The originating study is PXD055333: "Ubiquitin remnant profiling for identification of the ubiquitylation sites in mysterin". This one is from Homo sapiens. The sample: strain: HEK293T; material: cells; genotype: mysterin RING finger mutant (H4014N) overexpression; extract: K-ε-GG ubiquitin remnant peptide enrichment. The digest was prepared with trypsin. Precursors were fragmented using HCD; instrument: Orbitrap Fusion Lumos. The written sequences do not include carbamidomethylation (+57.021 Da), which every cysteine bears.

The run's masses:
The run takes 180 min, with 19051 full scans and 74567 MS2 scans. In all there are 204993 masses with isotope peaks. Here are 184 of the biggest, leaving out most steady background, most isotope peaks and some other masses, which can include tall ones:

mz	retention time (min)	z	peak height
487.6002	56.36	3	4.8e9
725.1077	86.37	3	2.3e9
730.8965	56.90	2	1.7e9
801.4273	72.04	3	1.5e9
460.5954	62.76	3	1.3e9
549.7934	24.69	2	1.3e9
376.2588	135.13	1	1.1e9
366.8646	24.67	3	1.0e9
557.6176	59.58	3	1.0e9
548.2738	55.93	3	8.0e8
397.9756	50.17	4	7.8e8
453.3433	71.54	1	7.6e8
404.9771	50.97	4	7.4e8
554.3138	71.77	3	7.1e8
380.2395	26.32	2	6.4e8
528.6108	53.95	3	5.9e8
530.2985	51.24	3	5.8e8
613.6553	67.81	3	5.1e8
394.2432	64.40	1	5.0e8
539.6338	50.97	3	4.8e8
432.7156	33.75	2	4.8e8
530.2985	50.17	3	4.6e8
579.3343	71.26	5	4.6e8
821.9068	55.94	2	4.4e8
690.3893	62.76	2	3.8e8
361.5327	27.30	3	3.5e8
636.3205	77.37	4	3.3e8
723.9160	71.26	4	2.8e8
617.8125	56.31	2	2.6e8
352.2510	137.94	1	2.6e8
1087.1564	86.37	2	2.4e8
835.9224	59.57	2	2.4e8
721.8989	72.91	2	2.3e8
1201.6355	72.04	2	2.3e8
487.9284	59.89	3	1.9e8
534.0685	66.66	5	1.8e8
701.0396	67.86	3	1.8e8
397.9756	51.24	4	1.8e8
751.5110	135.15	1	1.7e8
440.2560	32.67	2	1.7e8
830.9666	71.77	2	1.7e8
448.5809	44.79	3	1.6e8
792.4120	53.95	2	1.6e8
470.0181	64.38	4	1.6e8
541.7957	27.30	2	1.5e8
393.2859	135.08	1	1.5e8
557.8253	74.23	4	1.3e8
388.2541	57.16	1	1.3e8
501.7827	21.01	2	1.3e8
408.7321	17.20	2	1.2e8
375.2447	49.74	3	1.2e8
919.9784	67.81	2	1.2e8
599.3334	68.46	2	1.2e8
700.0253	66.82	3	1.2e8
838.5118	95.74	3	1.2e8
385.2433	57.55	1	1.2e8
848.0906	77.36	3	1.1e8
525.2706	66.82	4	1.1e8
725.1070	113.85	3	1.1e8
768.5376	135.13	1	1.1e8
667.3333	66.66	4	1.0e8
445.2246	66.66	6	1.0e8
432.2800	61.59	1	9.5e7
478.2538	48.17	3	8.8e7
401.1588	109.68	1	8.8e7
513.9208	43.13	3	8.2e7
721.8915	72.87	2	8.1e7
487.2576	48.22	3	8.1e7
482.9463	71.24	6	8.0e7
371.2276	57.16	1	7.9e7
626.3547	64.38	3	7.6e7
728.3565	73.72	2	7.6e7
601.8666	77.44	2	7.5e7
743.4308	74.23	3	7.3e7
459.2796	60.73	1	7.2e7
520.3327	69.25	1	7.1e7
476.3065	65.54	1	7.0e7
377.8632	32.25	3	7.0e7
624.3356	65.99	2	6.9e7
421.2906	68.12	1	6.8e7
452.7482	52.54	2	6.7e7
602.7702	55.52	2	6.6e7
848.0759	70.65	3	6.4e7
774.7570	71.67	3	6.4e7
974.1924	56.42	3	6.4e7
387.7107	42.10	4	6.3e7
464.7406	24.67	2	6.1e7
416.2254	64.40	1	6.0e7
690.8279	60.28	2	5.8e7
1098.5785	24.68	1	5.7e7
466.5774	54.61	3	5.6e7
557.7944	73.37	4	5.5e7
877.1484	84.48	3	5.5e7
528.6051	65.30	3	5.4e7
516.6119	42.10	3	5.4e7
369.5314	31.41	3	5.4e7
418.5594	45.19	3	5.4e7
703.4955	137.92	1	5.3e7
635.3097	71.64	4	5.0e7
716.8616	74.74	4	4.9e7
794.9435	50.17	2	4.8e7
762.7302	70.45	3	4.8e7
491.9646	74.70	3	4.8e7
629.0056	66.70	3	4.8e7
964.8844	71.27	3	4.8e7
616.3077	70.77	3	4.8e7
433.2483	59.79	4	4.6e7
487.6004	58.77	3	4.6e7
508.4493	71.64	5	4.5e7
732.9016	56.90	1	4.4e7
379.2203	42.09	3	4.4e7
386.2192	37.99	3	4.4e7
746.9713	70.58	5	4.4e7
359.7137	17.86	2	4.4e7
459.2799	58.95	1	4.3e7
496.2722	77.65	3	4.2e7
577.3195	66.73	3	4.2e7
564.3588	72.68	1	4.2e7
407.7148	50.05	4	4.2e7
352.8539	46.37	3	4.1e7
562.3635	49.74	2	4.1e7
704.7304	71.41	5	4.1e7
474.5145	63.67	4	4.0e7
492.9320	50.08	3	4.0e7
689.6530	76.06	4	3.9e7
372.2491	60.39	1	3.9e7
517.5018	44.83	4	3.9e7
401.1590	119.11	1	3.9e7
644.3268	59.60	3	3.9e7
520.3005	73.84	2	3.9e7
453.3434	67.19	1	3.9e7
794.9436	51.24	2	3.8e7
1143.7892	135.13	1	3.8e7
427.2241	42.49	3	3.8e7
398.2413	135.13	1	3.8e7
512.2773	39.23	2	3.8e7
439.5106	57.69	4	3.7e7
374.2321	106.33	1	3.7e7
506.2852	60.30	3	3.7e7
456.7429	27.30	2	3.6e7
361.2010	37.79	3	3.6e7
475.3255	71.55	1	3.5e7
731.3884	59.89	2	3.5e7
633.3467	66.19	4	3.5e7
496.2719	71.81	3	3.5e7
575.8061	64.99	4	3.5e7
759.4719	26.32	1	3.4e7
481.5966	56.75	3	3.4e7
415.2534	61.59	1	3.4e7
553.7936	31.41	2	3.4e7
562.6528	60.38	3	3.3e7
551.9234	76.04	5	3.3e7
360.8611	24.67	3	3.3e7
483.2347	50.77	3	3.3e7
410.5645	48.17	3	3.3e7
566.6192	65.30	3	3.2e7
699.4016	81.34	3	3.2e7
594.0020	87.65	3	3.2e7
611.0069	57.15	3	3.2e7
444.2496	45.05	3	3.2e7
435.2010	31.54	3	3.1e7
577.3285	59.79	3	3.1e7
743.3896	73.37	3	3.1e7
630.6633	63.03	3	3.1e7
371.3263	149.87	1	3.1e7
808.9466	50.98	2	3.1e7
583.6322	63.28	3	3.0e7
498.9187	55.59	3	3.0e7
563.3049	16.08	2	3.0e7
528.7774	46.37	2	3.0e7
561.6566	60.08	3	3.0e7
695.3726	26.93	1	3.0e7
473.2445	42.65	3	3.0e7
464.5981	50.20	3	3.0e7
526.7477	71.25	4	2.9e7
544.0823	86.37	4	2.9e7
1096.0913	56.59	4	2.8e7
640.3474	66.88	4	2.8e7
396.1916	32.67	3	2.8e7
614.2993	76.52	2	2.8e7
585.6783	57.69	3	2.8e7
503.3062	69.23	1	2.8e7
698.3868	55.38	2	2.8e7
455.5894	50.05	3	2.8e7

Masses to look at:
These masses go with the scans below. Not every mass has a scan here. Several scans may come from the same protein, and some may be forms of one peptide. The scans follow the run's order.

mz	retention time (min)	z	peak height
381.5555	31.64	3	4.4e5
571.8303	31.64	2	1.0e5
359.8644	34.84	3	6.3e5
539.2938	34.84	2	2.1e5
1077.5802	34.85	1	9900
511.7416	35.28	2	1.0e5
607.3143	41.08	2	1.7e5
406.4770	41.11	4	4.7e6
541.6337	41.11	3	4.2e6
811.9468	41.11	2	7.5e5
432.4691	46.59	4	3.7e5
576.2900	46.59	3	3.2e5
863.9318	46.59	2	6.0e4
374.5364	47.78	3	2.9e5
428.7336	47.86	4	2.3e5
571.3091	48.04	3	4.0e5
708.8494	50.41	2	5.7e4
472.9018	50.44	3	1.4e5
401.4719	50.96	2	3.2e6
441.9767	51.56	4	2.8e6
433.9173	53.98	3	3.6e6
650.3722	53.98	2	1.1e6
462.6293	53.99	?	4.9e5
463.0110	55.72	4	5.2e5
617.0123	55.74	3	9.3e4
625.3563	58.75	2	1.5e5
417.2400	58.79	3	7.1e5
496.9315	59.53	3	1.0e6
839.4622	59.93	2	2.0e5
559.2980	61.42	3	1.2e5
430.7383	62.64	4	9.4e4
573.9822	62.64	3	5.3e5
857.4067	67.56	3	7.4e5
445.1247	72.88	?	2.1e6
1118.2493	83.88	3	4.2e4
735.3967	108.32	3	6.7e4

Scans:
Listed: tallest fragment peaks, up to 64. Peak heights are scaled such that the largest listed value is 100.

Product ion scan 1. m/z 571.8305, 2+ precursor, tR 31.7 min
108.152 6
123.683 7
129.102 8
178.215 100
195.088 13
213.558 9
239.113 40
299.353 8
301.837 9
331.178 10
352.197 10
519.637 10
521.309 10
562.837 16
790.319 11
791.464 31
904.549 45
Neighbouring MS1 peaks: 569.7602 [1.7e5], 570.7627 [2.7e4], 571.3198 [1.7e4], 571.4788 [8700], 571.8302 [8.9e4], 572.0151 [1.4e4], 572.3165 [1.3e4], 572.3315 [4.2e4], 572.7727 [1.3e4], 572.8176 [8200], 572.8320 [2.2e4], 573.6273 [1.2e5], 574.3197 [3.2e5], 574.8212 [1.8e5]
Marked peaks:
129.102 → y1-H2O
239.113 → b2
352.197 → b3
521.309 → y8^2+
791.464 → y6
904.549 → y7
Sequences that fit:
1. THLTSLK[GG]TK (85%)
From: Translin (TSN, Q15631)

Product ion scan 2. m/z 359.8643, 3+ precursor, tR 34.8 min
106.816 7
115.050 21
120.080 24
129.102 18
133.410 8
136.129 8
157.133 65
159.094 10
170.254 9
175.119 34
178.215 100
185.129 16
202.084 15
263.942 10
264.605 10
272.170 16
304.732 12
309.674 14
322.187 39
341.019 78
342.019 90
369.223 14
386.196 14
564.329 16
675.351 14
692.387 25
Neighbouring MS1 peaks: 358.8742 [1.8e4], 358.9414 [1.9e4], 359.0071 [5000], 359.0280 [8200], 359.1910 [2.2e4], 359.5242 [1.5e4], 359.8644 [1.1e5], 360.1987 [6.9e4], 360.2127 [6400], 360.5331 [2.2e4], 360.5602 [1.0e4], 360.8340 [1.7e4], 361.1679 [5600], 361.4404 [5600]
Marked peaks:
120.080 → imm(F)
157.133 → a2
175.119 → y1
185.129 → b2
322.187 → y2
386.196 → b4
564.329 → y3
675.351 → y4-NH3
692.387 → y4
Sequences that fit:
1. ALSNQK[GG]FR (99%)
From: Superkiller complex protein 2 (SKIC2, Q15477)

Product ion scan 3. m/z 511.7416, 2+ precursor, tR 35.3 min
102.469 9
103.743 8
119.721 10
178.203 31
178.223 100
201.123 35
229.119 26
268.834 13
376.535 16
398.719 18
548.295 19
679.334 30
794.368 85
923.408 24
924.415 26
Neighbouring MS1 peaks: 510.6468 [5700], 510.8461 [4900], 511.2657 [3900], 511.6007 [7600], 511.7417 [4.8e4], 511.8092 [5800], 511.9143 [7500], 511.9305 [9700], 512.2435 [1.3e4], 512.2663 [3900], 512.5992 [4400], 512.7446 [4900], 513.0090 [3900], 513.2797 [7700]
Marked peaks:
201.123 → a2
229.119 → b2
548.295 → y3
679.334 → y4
794.368 → y5
923.408 → y6
924.415 → y6 13C
Sequences that fit:
1. VEDMMK[GG]R (99%)
From: Superkiller complex protein 2 (SKIC2, Q15477)

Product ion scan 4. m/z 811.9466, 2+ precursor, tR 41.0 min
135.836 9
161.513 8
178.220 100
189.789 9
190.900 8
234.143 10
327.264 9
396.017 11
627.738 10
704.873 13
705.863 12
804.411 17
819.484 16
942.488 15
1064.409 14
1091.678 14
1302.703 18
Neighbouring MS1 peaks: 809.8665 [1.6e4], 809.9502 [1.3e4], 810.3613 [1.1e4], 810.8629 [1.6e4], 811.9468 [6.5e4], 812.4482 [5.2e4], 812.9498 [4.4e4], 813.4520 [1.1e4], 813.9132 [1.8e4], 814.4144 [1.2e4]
Marked peaks:
234.143 → y2
705.863 → y12^2+
804.411 → y8
819.484 → b6
1302.703 → b11
Sequences that fit:
1. VLK[GG]QVHPDTGISSK (90%)
From: Histone H2B type 1-D (H2BC5, P58876) (or a close relative)

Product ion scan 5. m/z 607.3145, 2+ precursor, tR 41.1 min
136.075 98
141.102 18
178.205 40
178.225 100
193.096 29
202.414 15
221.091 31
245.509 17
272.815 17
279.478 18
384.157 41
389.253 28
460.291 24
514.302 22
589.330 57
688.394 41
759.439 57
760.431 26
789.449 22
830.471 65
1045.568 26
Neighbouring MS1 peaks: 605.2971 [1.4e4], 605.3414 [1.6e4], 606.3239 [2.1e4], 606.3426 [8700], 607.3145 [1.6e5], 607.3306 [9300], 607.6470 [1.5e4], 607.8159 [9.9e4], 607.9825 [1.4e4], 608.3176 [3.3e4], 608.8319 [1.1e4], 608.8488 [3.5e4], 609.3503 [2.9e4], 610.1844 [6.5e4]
Marked peaks:
136.075 → imm(Y)
193.096 → a2
221.091 → b2
384.157 → b3
389.253 → y2
460.291 → y3
589.330 → y4
688.394 → y5
759.439 → y6
830.471 → y7
Sequences that fit:
1. GYYAAVEAK[GG]K (60%)
2. GYYAAVEAKK[GG] (35%)
From: Superkiller complex protein 2 (SKIC2, Q15477)

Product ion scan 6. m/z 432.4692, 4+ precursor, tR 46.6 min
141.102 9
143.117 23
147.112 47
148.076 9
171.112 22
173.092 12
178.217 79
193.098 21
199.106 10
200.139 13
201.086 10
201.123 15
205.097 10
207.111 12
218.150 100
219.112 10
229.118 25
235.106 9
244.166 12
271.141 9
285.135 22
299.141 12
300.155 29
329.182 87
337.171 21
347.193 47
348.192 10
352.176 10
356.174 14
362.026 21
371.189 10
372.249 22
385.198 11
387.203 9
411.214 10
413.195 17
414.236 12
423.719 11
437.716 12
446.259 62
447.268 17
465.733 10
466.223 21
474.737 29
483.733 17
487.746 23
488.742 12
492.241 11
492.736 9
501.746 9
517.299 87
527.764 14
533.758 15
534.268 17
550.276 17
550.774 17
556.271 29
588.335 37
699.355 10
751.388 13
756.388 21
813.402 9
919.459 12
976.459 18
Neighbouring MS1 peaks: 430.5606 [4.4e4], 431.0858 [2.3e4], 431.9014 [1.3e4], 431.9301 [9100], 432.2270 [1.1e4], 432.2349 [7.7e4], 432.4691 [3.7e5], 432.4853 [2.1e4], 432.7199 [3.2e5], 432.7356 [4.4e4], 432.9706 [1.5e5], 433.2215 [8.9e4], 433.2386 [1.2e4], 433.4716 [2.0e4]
Marked peaks:
143.117 → internal AV-CO
147.112 → y1
171.112 → internal AV
173.092 → internal EA-CO
200.139 → y2-H2O
201.086 → internal EA
201.123 → y2-NH3
207.111 → internal YA-CO
218.150 → y2
219.112 → internal AF
229.118 → internal VE
235.106 → internal YA
285.135 → internal FH
300.155 → internal AVE
329.182 → y3-H2O
347.193 → y3
356.174 → internal AFH
385.198 → a4
413.195 → b4
446.259 → y4
488.742 → b8^2+
517.299 → y5
588.335 → y6
751.388 → y7
756.388 → b6
813.402 → b7
976.459 → b8
Sequences that fit:
1. GAFHTK[GG]GYYAAVEAK (99%)
From: Superkiller complex protein 2 (SKIC2, Q15477)

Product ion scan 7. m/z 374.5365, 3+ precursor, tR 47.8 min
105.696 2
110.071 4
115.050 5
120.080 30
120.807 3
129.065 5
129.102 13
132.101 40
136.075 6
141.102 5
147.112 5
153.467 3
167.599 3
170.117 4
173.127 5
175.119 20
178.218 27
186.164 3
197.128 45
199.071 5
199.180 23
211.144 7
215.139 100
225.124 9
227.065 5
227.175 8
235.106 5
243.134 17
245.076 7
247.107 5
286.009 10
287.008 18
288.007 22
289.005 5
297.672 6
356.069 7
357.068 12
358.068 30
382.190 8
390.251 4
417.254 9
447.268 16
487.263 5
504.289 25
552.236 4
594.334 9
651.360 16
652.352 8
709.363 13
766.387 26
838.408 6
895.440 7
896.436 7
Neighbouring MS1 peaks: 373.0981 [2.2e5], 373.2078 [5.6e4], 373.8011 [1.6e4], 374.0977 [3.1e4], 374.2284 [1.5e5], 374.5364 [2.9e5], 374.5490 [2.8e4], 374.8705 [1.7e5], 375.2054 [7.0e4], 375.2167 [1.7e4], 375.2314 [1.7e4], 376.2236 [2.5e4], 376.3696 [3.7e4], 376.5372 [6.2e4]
Marked peaks:
120.080 → imm(F)
175.119 → y1
199.180 → a2
227.175 → b2
417.254 → y2
487.263 → y3-NH3
504.289 → y3
651.360 → y4
766.387 → y5
895.440 → y6
896.436 → y6 13C
Sequences that fit:
1. ILEDFSK[GG]R (99%)
From: Superkiller complex protein 2 (SKIC2, Q15477)

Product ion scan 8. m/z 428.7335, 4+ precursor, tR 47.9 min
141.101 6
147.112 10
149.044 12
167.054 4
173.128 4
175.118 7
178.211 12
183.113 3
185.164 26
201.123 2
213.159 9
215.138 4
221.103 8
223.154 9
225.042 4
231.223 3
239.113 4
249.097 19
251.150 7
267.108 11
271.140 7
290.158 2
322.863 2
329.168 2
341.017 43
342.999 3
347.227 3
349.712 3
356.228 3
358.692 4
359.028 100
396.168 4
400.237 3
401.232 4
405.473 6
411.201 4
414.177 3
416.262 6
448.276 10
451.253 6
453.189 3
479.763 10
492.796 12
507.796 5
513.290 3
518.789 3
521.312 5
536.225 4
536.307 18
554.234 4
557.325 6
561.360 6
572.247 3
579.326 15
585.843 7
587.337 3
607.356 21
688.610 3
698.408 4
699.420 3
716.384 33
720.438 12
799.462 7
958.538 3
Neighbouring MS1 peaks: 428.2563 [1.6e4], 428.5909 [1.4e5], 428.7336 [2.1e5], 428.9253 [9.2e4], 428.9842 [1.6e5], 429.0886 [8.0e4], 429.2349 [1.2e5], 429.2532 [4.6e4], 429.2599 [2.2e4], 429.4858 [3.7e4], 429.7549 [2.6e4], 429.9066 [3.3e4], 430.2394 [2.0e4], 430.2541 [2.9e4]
Marked peaks:
147.112 → y1
239.113 → a2
249.097 → b2-H2O
267.108 → b2
347.227 → y3
349.712 → y6^2+
396.168 → b3-H2O
400.237 → y7^2+
414.177 → b3
448.276 → y4
453.189 → b4-H2O
521.312 → y8^2+
554.234 → b5-H2O
561.360 → y5
572.247 → b5
799.462 → y7
Sequences that fit:
1. EHFGTVK[GG]THLTSLK (99%)
From: Translin (TSN, Q15631)

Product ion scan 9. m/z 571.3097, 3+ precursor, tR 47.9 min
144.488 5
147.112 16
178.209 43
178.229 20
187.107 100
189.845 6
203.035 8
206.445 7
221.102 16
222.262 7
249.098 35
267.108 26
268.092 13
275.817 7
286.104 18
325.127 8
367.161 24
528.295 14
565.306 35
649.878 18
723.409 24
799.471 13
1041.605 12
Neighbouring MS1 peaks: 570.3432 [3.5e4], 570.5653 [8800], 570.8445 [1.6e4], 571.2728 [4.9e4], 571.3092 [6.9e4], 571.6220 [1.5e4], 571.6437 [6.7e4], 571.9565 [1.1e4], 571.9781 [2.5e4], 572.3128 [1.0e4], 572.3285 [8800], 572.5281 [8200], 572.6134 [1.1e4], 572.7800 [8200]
Same neutral mass as scan 8, in a different charge state and at about the same time. Recurring here: that scan's b2, y1 and y7.
Marked peaks:
147.112 → y1
249.098 → b2-H2O
267.108 → b2
528.295 → y13^3+
565.306 → parent-H2O^3+
649.878 → y11^2+
723.409 → y12^2+
799.471 → y7
1041.605 → y8
Sequences that fit:
1. EHFGTVK[GG]THLTSLK (90%)
From: Translin (TSN, Q15631)

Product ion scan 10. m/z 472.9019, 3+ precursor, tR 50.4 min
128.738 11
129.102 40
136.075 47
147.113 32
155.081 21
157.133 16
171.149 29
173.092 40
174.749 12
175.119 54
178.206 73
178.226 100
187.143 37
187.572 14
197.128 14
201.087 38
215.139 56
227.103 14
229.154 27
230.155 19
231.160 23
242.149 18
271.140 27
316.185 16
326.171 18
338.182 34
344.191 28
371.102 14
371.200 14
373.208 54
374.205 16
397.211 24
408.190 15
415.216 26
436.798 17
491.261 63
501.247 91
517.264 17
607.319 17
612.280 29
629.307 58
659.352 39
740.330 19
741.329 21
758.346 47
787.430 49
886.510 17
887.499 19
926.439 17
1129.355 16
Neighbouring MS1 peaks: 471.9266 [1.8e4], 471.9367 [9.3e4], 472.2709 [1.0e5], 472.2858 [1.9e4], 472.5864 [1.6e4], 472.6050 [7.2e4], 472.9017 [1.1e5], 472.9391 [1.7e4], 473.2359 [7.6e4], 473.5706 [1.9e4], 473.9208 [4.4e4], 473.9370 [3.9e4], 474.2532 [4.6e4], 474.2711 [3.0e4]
Marked peaks:
136.075 → imm(Y)
175.119 → y1
338.182 → y2
344.191 → b2
491.261 → b3
501.247 → y3
612.280 → y4-NH3
629.307 → y4
659.352 → b5
740.330 → y5-H2O
758.346 → y5
926.439 → y7
Sequences that fit:
1. TK[GG]FPAEQYYR (99%)
From: Translin (TSN, Q15631)

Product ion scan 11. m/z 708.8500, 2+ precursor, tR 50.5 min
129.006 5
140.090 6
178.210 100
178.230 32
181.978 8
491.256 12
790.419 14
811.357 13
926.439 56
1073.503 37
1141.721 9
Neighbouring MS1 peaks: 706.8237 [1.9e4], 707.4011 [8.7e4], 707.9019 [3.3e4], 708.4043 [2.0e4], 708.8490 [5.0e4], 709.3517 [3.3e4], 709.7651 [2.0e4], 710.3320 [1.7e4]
Marked peaks:
491.256 → b3
811.357 → y6-H2O
926.439 → y7
1073.503 → y8
Sequences that fit:
1. TK[GG]FPAEQYYR (60%)
From: Translin (TSN, Q15631), if the peptide is right

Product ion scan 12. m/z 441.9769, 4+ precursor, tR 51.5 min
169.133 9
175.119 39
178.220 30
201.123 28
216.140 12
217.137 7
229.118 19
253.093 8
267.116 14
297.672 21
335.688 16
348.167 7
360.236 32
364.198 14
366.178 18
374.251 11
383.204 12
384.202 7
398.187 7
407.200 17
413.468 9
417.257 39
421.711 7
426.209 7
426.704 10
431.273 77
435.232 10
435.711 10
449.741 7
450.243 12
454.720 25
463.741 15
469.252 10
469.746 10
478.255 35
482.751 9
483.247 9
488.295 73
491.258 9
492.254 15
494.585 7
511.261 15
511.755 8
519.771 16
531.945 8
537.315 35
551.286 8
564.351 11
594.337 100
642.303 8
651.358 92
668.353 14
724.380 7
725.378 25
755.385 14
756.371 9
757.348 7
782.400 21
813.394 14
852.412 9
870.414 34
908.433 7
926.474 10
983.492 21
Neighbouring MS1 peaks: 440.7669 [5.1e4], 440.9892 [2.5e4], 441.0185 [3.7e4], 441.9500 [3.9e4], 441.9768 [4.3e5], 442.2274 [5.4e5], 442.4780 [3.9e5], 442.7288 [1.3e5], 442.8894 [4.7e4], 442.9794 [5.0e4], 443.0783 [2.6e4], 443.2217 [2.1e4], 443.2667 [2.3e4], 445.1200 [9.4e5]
Marked peaks: no assignments
Sequences that fit: unknown

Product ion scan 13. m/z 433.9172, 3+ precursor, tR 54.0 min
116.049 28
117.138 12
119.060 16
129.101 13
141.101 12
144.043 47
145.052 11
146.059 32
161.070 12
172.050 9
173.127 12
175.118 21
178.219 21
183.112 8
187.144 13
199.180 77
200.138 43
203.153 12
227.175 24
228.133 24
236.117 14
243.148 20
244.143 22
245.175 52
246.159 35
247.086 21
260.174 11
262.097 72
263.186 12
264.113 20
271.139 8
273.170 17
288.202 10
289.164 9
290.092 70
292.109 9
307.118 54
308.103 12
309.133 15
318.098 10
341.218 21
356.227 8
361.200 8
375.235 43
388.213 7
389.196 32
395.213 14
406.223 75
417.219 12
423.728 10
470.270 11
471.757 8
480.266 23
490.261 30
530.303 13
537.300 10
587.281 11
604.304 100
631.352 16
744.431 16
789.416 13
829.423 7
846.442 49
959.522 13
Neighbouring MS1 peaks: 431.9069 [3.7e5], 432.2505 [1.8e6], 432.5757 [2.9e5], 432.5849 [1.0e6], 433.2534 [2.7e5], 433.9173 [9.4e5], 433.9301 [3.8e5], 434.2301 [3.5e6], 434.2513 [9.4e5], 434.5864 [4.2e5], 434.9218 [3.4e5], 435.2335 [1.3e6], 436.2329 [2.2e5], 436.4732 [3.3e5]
Marked peaks:
175.118 → y1
199.180 → a2
227.175 → b2
288.202 → y2
341.218 → b3
375.235 → y3
423.728 → y6^2+
470.270 → internal NLK[GG]
471.757 → y7-NH3^2+
480.266 → y7^2+
490.261 → y4
587.281 → y5-NH3
604.304 → y5
846.442 → y6
959.522 → y7
Sequences that fit:
1. LLNLK[GG]NDSLR (99%)
From: Translin (TSN, Q15631)

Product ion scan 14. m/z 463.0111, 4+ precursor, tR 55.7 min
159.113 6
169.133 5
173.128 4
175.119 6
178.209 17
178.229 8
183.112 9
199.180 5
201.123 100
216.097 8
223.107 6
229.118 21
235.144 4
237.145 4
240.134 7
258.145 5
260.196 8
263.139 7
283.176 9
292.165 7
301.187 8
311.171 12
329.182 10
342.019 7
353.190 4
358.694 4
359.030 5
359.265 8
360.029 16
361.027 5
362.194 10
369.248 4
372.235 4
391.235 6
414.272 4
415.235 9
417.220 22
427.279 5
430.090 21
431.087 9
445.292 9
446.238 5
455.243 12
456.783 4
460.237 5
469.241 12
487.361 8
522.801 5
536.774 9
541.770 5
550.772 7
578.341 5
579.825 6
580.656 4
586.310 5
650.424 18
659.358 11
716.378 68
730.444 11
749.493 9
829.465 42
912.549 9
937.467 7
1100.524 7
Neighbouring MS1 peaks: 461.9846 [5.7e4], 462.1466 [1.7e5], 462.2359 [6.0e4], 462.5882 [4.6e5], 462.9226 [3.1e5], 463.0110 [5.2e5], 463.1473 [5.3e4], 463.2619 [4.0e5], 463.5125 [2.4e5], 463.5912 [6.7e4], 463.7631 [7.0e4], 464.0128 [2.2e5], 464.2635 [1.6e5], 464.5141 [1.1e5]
Marked peaks:
260.196 → y2
359.265 → y3
372.235 → b3
456.783 → y7^2+
460.237 → b8-H2O^2+
469.241 → b8^2+
487.361 → y4
541.770 → b9-H2O^2+
550.772 → b9^2+
650.424 → y5
749.493 → y6
912.549 → y7
937.467 → b8
Sequences that fit:
1. SRKESYSVYVYKVLK (99%)
From: Histone H2B type 1-D (H2BC5, P58876) (or a close relative)

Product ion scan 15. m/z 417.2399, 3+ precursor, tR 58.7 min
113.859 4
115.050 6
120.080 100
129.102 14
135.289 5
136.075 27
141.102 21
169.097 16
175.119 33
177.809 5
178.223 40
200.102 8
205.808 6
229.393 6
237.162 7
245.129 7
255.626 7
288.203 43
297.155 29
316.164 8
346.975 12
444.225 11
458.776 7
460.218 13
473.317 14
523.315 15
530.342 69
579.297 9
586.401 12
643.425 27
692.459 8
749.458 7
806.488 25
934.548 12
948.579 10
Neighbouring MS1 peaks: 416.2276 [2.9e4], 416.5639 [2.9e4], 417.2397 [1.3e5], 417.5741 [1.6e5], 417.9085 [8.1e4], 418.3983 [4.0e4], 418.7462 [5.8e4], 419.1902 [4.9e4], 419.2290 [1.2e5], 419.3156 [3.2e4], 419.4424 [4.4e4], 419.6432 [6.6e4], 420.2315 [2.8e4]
Marked peaks:
120.080 → imm(F)
136.075 → imm(Y)
141.102 → internal PA-CO
169.097 → internal PA
175.119 → y1
200.102 → internal AQ
245.129 → b2
288.203 → y2
297.155 → internal PAQ
316.164 → b3
444.225 → b4
460.218 → internal PAQY
530.342 → y3
643.425 → y4
806.488 → y5
934.548 → y6
Sequences that fit:
1. FPAQYLK[GG]LR (99%)
From: Superkiller complex protein 2 (SKIC2, Q15477)

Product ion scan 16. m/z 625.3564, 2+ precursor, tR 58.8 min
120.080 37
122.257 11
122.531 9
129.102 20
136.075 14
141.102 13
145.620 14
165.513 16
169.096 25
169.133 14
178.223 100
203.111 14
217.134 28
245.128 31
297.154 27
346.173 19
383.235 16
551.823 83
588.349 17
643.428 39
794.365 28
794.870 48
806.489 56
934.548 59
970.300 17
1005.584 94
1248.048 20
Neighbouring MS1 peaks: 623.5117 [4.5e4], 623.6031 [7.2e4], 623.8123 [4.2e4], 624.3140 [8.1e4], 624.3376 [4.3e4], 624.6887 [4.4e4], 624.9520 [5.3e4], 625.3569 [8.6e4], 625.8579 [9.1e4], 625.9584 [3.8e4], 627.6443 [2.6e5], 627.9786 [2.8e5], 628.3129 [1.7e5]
Same neutral mass as scan 15, in a different charge state and at about the same time. Recurring here: scan 15's b2, y4, y5 and y6.
Marked peaks:
120.080 → imm(F)
136.075 → imm(Y)
141.102 → internal PA-CO
169.096 → internal PA
217.134 → a2
245.128 → b2
297.154 → internal PAQ
551.823 → y8^2+
643.428 → y4
806.489 → y5
934.548 → y6
1005.584 → y7
Sequences that fit:
1. FPAQYLK[GG]LR (99%)
From: Superkiller complex protein 2 (SKIC2, Q15477)

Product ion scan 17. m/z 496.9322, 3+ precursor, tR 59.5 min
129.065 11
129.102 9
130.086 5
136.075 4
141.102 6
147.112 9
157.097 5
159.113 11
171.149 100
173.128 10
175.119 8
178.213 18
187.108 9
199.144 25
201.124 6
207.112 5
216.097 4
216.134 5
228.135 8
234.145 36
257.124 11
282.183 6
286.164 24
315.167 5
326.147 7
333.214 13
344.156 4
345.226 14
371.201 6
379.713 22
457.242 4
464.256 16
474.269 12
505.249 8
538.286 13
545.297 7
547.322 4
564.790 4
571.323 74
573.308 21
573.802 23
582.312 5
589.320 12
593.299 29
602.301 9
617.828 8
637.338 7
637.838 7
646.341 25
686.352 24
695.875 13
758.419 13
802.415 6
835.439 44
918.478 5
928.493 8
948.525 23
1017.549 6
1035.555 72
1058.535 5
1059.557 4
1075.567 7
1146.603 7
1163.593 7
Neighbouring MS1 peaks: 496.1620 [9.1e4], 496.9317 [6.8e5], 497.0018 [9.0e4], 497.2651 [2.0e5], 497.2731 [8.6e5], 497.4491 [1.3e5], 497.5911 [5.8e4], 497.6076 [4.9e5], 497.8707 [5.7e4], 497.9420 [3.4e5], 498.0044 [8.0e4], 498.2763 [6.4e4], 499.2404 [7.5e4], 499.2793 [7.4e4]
Marked peaks:
159.113 → a2
175.119 → y1
187.108 → b2
282.183 → b3-H2O
286.164 → y5^2+
315.167 → internal SLN
345.226 → y3
457.242 → y4-NH3
474.269 → y4
538.286 → y8^2+
571.323 → y5
602.301 → internal FK[GG]DP
686.352 → y6
918.478 → b7
928.493 → y7
1058.535 → y8-NH3
1075.567 → y8
Sequences that fit:
1. VSLNFK[GG]DPEAVR (99%)
From: RNA N(6)-adenosine-methyltransferase METTL16 (METTL16, Q86W50)

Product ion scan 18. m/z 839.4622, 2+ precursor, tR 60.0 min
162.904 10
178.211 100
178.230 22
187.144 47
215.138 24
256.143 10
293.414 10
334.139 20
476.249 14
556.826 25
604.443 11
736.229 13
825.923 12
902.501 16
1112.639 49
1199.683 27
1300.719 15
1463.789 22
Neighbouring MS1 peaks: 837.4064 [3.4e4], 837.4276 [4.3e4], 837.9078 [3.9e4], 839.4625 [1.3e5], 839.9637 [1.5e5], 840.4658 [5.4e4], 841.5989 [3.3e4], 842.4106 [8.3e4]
Marked peaks:
187.144 → a2
215.138 → b2
476.249 → y4
556.826 → y9^2+
902.501 → y7
1112.639 → y9
1199.683 → y10
1300.719 → y11
1463.789 → y12
Sequences that fit:
1. TIYTSPIK[GG]ALSNQK (90%)
From: Superkiller complex protein 2 (SKIC2, Q15477)

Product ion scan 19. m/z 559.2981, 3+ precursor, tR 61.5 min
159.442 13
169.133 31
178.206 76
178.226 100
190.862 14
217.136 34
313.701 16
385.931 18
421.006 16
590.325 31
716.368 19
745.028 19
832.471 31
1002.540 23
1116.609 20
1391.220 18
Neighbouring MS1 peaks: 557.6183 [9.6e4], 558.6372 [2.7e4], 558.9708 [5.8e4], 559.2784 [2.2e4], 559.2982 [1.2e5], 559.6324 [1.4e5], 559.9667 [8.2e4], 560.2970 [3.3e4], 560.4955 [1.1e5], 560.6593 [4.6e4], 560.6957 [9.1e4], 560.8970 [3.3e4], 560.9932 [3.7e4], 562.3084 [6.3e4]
Marked peaks:
217.136 → a2
590.325 → y6
716.368 → y13^2+
832.471 → y7
1116.609 → y10
Sequences that fit:
1. IMESVNGLK[GG]SLSAGR (90%)
From: Superkiller complex protein 2 (SKIC2, Q15477)

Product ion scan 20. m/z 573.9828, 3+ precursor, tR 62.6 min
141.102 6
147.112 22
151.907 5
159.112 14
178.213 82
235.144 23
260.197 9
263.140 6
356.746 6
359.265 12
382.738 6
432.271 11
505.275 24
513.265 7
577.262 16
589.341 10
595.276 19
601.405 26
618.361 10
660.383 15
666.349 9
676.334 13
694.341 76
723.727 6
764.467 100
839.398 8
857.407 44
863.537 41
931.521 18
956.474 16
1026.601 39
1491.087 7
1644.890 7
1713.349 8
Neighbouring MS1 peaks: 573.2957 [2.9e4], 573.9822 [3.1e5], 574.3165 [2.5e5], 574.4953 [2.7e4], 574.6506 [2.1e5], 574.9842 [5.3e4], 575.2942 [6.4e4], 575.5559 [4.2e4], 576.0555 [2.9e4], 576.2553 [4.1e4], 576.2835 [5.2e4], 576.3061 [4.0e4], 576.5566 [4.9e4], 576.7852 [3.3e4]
Marked peaks:
147.112 → y1
235.144 → internal VY-CO
260.197 → y2
263.140 → internal VY
359.265 → y3
382.738 → y5^2+
432.271 → y6^2+
505.275 → internal VYK[GG]
577.262 → b5-H2O
595.276 → b5
601.405 → y4
618.361 → internal YK[GG]VL
666.349 → a6
676.334 → b6-H2O
694.341 → b6
764.467 → y5
839.398 → b7-H2O
857.407 → b7
863.537 → y6
956.474 → b8
1026.601 → y7
Sequences that fit:
1. KESYSVYVYK[GG]VLK (99%)
From: Histone H2B type 1-D (H2BC5, P58876) (or a close relative)

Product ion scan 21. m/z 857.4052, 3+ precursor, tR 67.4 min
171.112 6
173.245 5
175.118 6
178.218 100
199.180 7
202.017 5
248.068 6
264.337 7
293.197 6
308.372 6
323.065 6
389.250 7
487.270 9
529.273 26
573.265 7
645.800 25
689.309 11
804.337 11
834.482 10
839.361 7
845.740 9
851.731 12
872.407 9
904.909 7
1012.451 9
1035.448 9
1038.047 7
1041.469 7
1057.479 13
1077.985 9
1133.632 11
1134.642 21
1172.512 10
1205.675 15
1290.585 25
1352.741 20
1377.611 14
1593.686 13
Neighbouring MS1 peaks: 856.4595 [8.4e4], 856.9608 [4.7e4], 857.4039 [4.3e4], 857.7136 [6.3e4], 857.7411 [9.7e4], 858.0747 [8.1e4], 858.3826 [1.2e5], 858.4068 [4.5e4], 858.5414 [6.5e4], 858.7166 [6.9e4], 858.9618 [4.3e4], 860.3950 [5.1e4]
Marked peaks: no assignments
Sequences that fit: no confident match

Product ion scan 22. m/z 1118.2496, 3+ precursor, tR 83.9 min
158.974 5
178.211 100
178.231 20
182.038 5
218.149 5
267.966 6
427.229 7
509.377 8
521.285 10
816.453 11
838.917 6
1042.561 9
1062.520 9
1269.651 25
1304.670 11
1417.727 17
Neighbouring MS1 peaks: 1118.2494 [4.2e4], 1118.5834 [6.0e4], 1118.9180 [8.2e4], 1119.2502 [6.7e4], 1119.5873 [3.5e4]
Marked peaks:
521.285 → b5
816.453 → y8
838.917 → b17-H2O^2+
1042.561 → y18^2+
1062.520 → y10
1269.651 → b13
1304.670 → y11
1417.727 → y12
Sequences that fit:
1. LAQAHPAGPPTLDPVNDLQLK[GG]DMSVVEGGLR (60%)
From: Superkiller complex protein 2 (SKIC2, Q15477), if the peptide is right

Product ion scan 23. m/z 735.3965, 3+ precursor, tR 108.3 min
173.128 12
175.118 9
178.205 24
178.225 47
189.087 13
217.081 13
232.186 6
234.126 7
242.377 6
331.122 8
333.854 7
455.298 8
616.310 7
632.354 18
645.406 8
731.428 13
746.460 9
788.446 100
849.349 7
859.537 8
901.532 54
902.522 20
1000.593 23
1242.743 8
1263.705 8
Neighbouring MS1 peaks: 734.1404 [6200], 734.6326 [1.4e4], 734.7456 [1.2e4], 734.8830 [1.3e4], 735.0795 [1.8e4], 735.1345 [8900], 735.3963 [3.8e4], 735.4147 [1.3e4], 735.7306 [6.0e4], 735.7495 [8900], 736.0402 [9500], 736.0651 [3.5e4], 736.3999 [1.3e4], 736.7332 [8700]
Marked peaks:
175.118 → y1
189.087 → a2
217.081 → b2
331.122 → b3
455.298 → internal LK[GG]V
632.354 → y5
731.428 → y6
788.446 → y7
849.349 → b7
901.532 → y8
1000.593 → y9
1242.743 → y10
Sequences that fit:
1. SENFEELLK[GG]VLGVNVMLR (99%)
From: Cellular retinoic acid-binding protein 2 (CRABP2, P29373)

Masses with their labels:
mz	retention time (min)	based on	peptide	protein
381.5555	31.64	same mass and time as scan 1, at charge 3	THLTSLK[GG]TK	TSN
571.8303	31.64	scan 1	THLTSLK[GG]TK	TSN
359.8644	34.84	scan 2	ALSNQK[GG]FR	SKIC2
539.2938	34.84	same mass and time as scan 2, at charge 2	ALSNQK[GG]FR	SKIC2
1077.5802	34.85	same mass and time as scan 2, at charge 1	ALSNQK[GG]FR	SKIC2
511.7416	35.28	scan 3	VEDMMK[GG]R	SKIC2
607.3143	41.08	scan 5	GYYAAVEAK[GG]K (site uncertain)	SKIC2
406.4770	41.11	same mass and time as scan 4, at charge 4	VLK[GG]QVHPDTGISSK	H2BC5 (or a close relative)
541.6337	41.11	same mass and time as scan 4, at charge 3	VLK[GG]QVHPDTGISSK	H2BC5 (or a close relative)
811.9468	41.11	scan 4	VLK[GG]QVHPDTGISSK	H2BC5 (or a close relative)
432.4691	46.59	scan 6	GAFHTK[GG]GYYAAVEAK	SKIC2
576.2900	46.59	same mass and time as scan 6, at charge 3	GAFHTK[GG]GYYAAVEAK	SKIC2
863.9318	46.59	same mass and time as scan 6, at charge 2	GAFHTK[GG]GYYAAVEAK	SKIC2
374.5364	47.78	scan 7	ILEDFSK[GG]R	SKIC2
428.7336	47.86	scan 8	EHFGTVK[GG]THLTSLK	TSN
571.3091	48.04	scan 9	EHFGTVK[GG]THLTSLK	TSN
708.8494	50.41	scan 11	TK[GG]FPAEQYYR (uncertain)	TSN, if the peptide is right
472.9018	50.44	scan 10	TK[GG]FPAEQYYR	TSN
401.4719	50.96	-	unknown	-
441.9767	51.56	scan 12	unknown	-
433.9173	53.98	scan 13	LLNLK[GG]NDSLR	TSN
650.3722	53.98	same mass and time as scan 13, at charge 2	LLNLK[GG]NDSLR	TSN
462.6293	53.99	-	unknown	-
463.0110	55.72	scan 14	SRKESYSVYVYKVLK	H2BC5 (or a close relative)
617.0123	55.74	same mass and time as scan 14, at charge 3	SRKESYSVYVYKVLK	H2BC5 (or a close relative)
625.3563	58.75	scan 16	FPAQYLK[GG]LR	SKIC2
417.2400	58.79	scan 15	FPAQYLK[GG]LR	SKIC2
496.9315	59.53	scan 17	VSLNFK[GG]DPEAVR	METTL16
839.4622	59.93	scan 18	TIYTSPIK[GG]ALSNQK	SKIC2
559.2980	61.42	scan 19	IMESVNGLK[GG]SLSAGR	SKIC2
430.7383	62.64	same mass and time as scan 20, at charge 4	KESYSVYVYK[GG]VLK	H2BC5 (or a close relative)
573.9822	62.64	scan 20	KESYSVYVYK[GG]VLK	H2BC5 (or a close relative)
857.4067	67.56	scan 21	unknown	-
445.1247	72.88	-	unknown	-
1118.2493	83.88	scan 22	LAQAHPAGPPTLDPVNDLQLK[GG]DMSVVEGGLR (uncertain)	SKIC2, if the peptide is right
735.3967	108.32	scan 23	SENFEELLK[GG]VLGVNVMLR	CRABP2

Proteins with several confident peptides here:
- Scans 1, 8, 9, 10 and 13: 4 peptides of Translin (TSN, Q15631). These scans cover residues 63-86 and 183-192 of its 228 residues. Scan 11 may belong here too.
- Scans 2, 3, 5, 6, 7, 15, 16, 18 and 19: 8 peptides of Superkiller complex protein 2 (SKIC2, Q15477). These scans cover residues 356-371, 511-526, 762-768, 829-843, 940-947 and 1020-1028 of its 1246 residues. Scan 22 may belong here too.
- Scans 4, 14 and 20: 3 peptides of Histone H2B type 1-D (H2BC5, P58876). These scans cover residues 33-58 of its 126 residues. Each could also come from a close relative.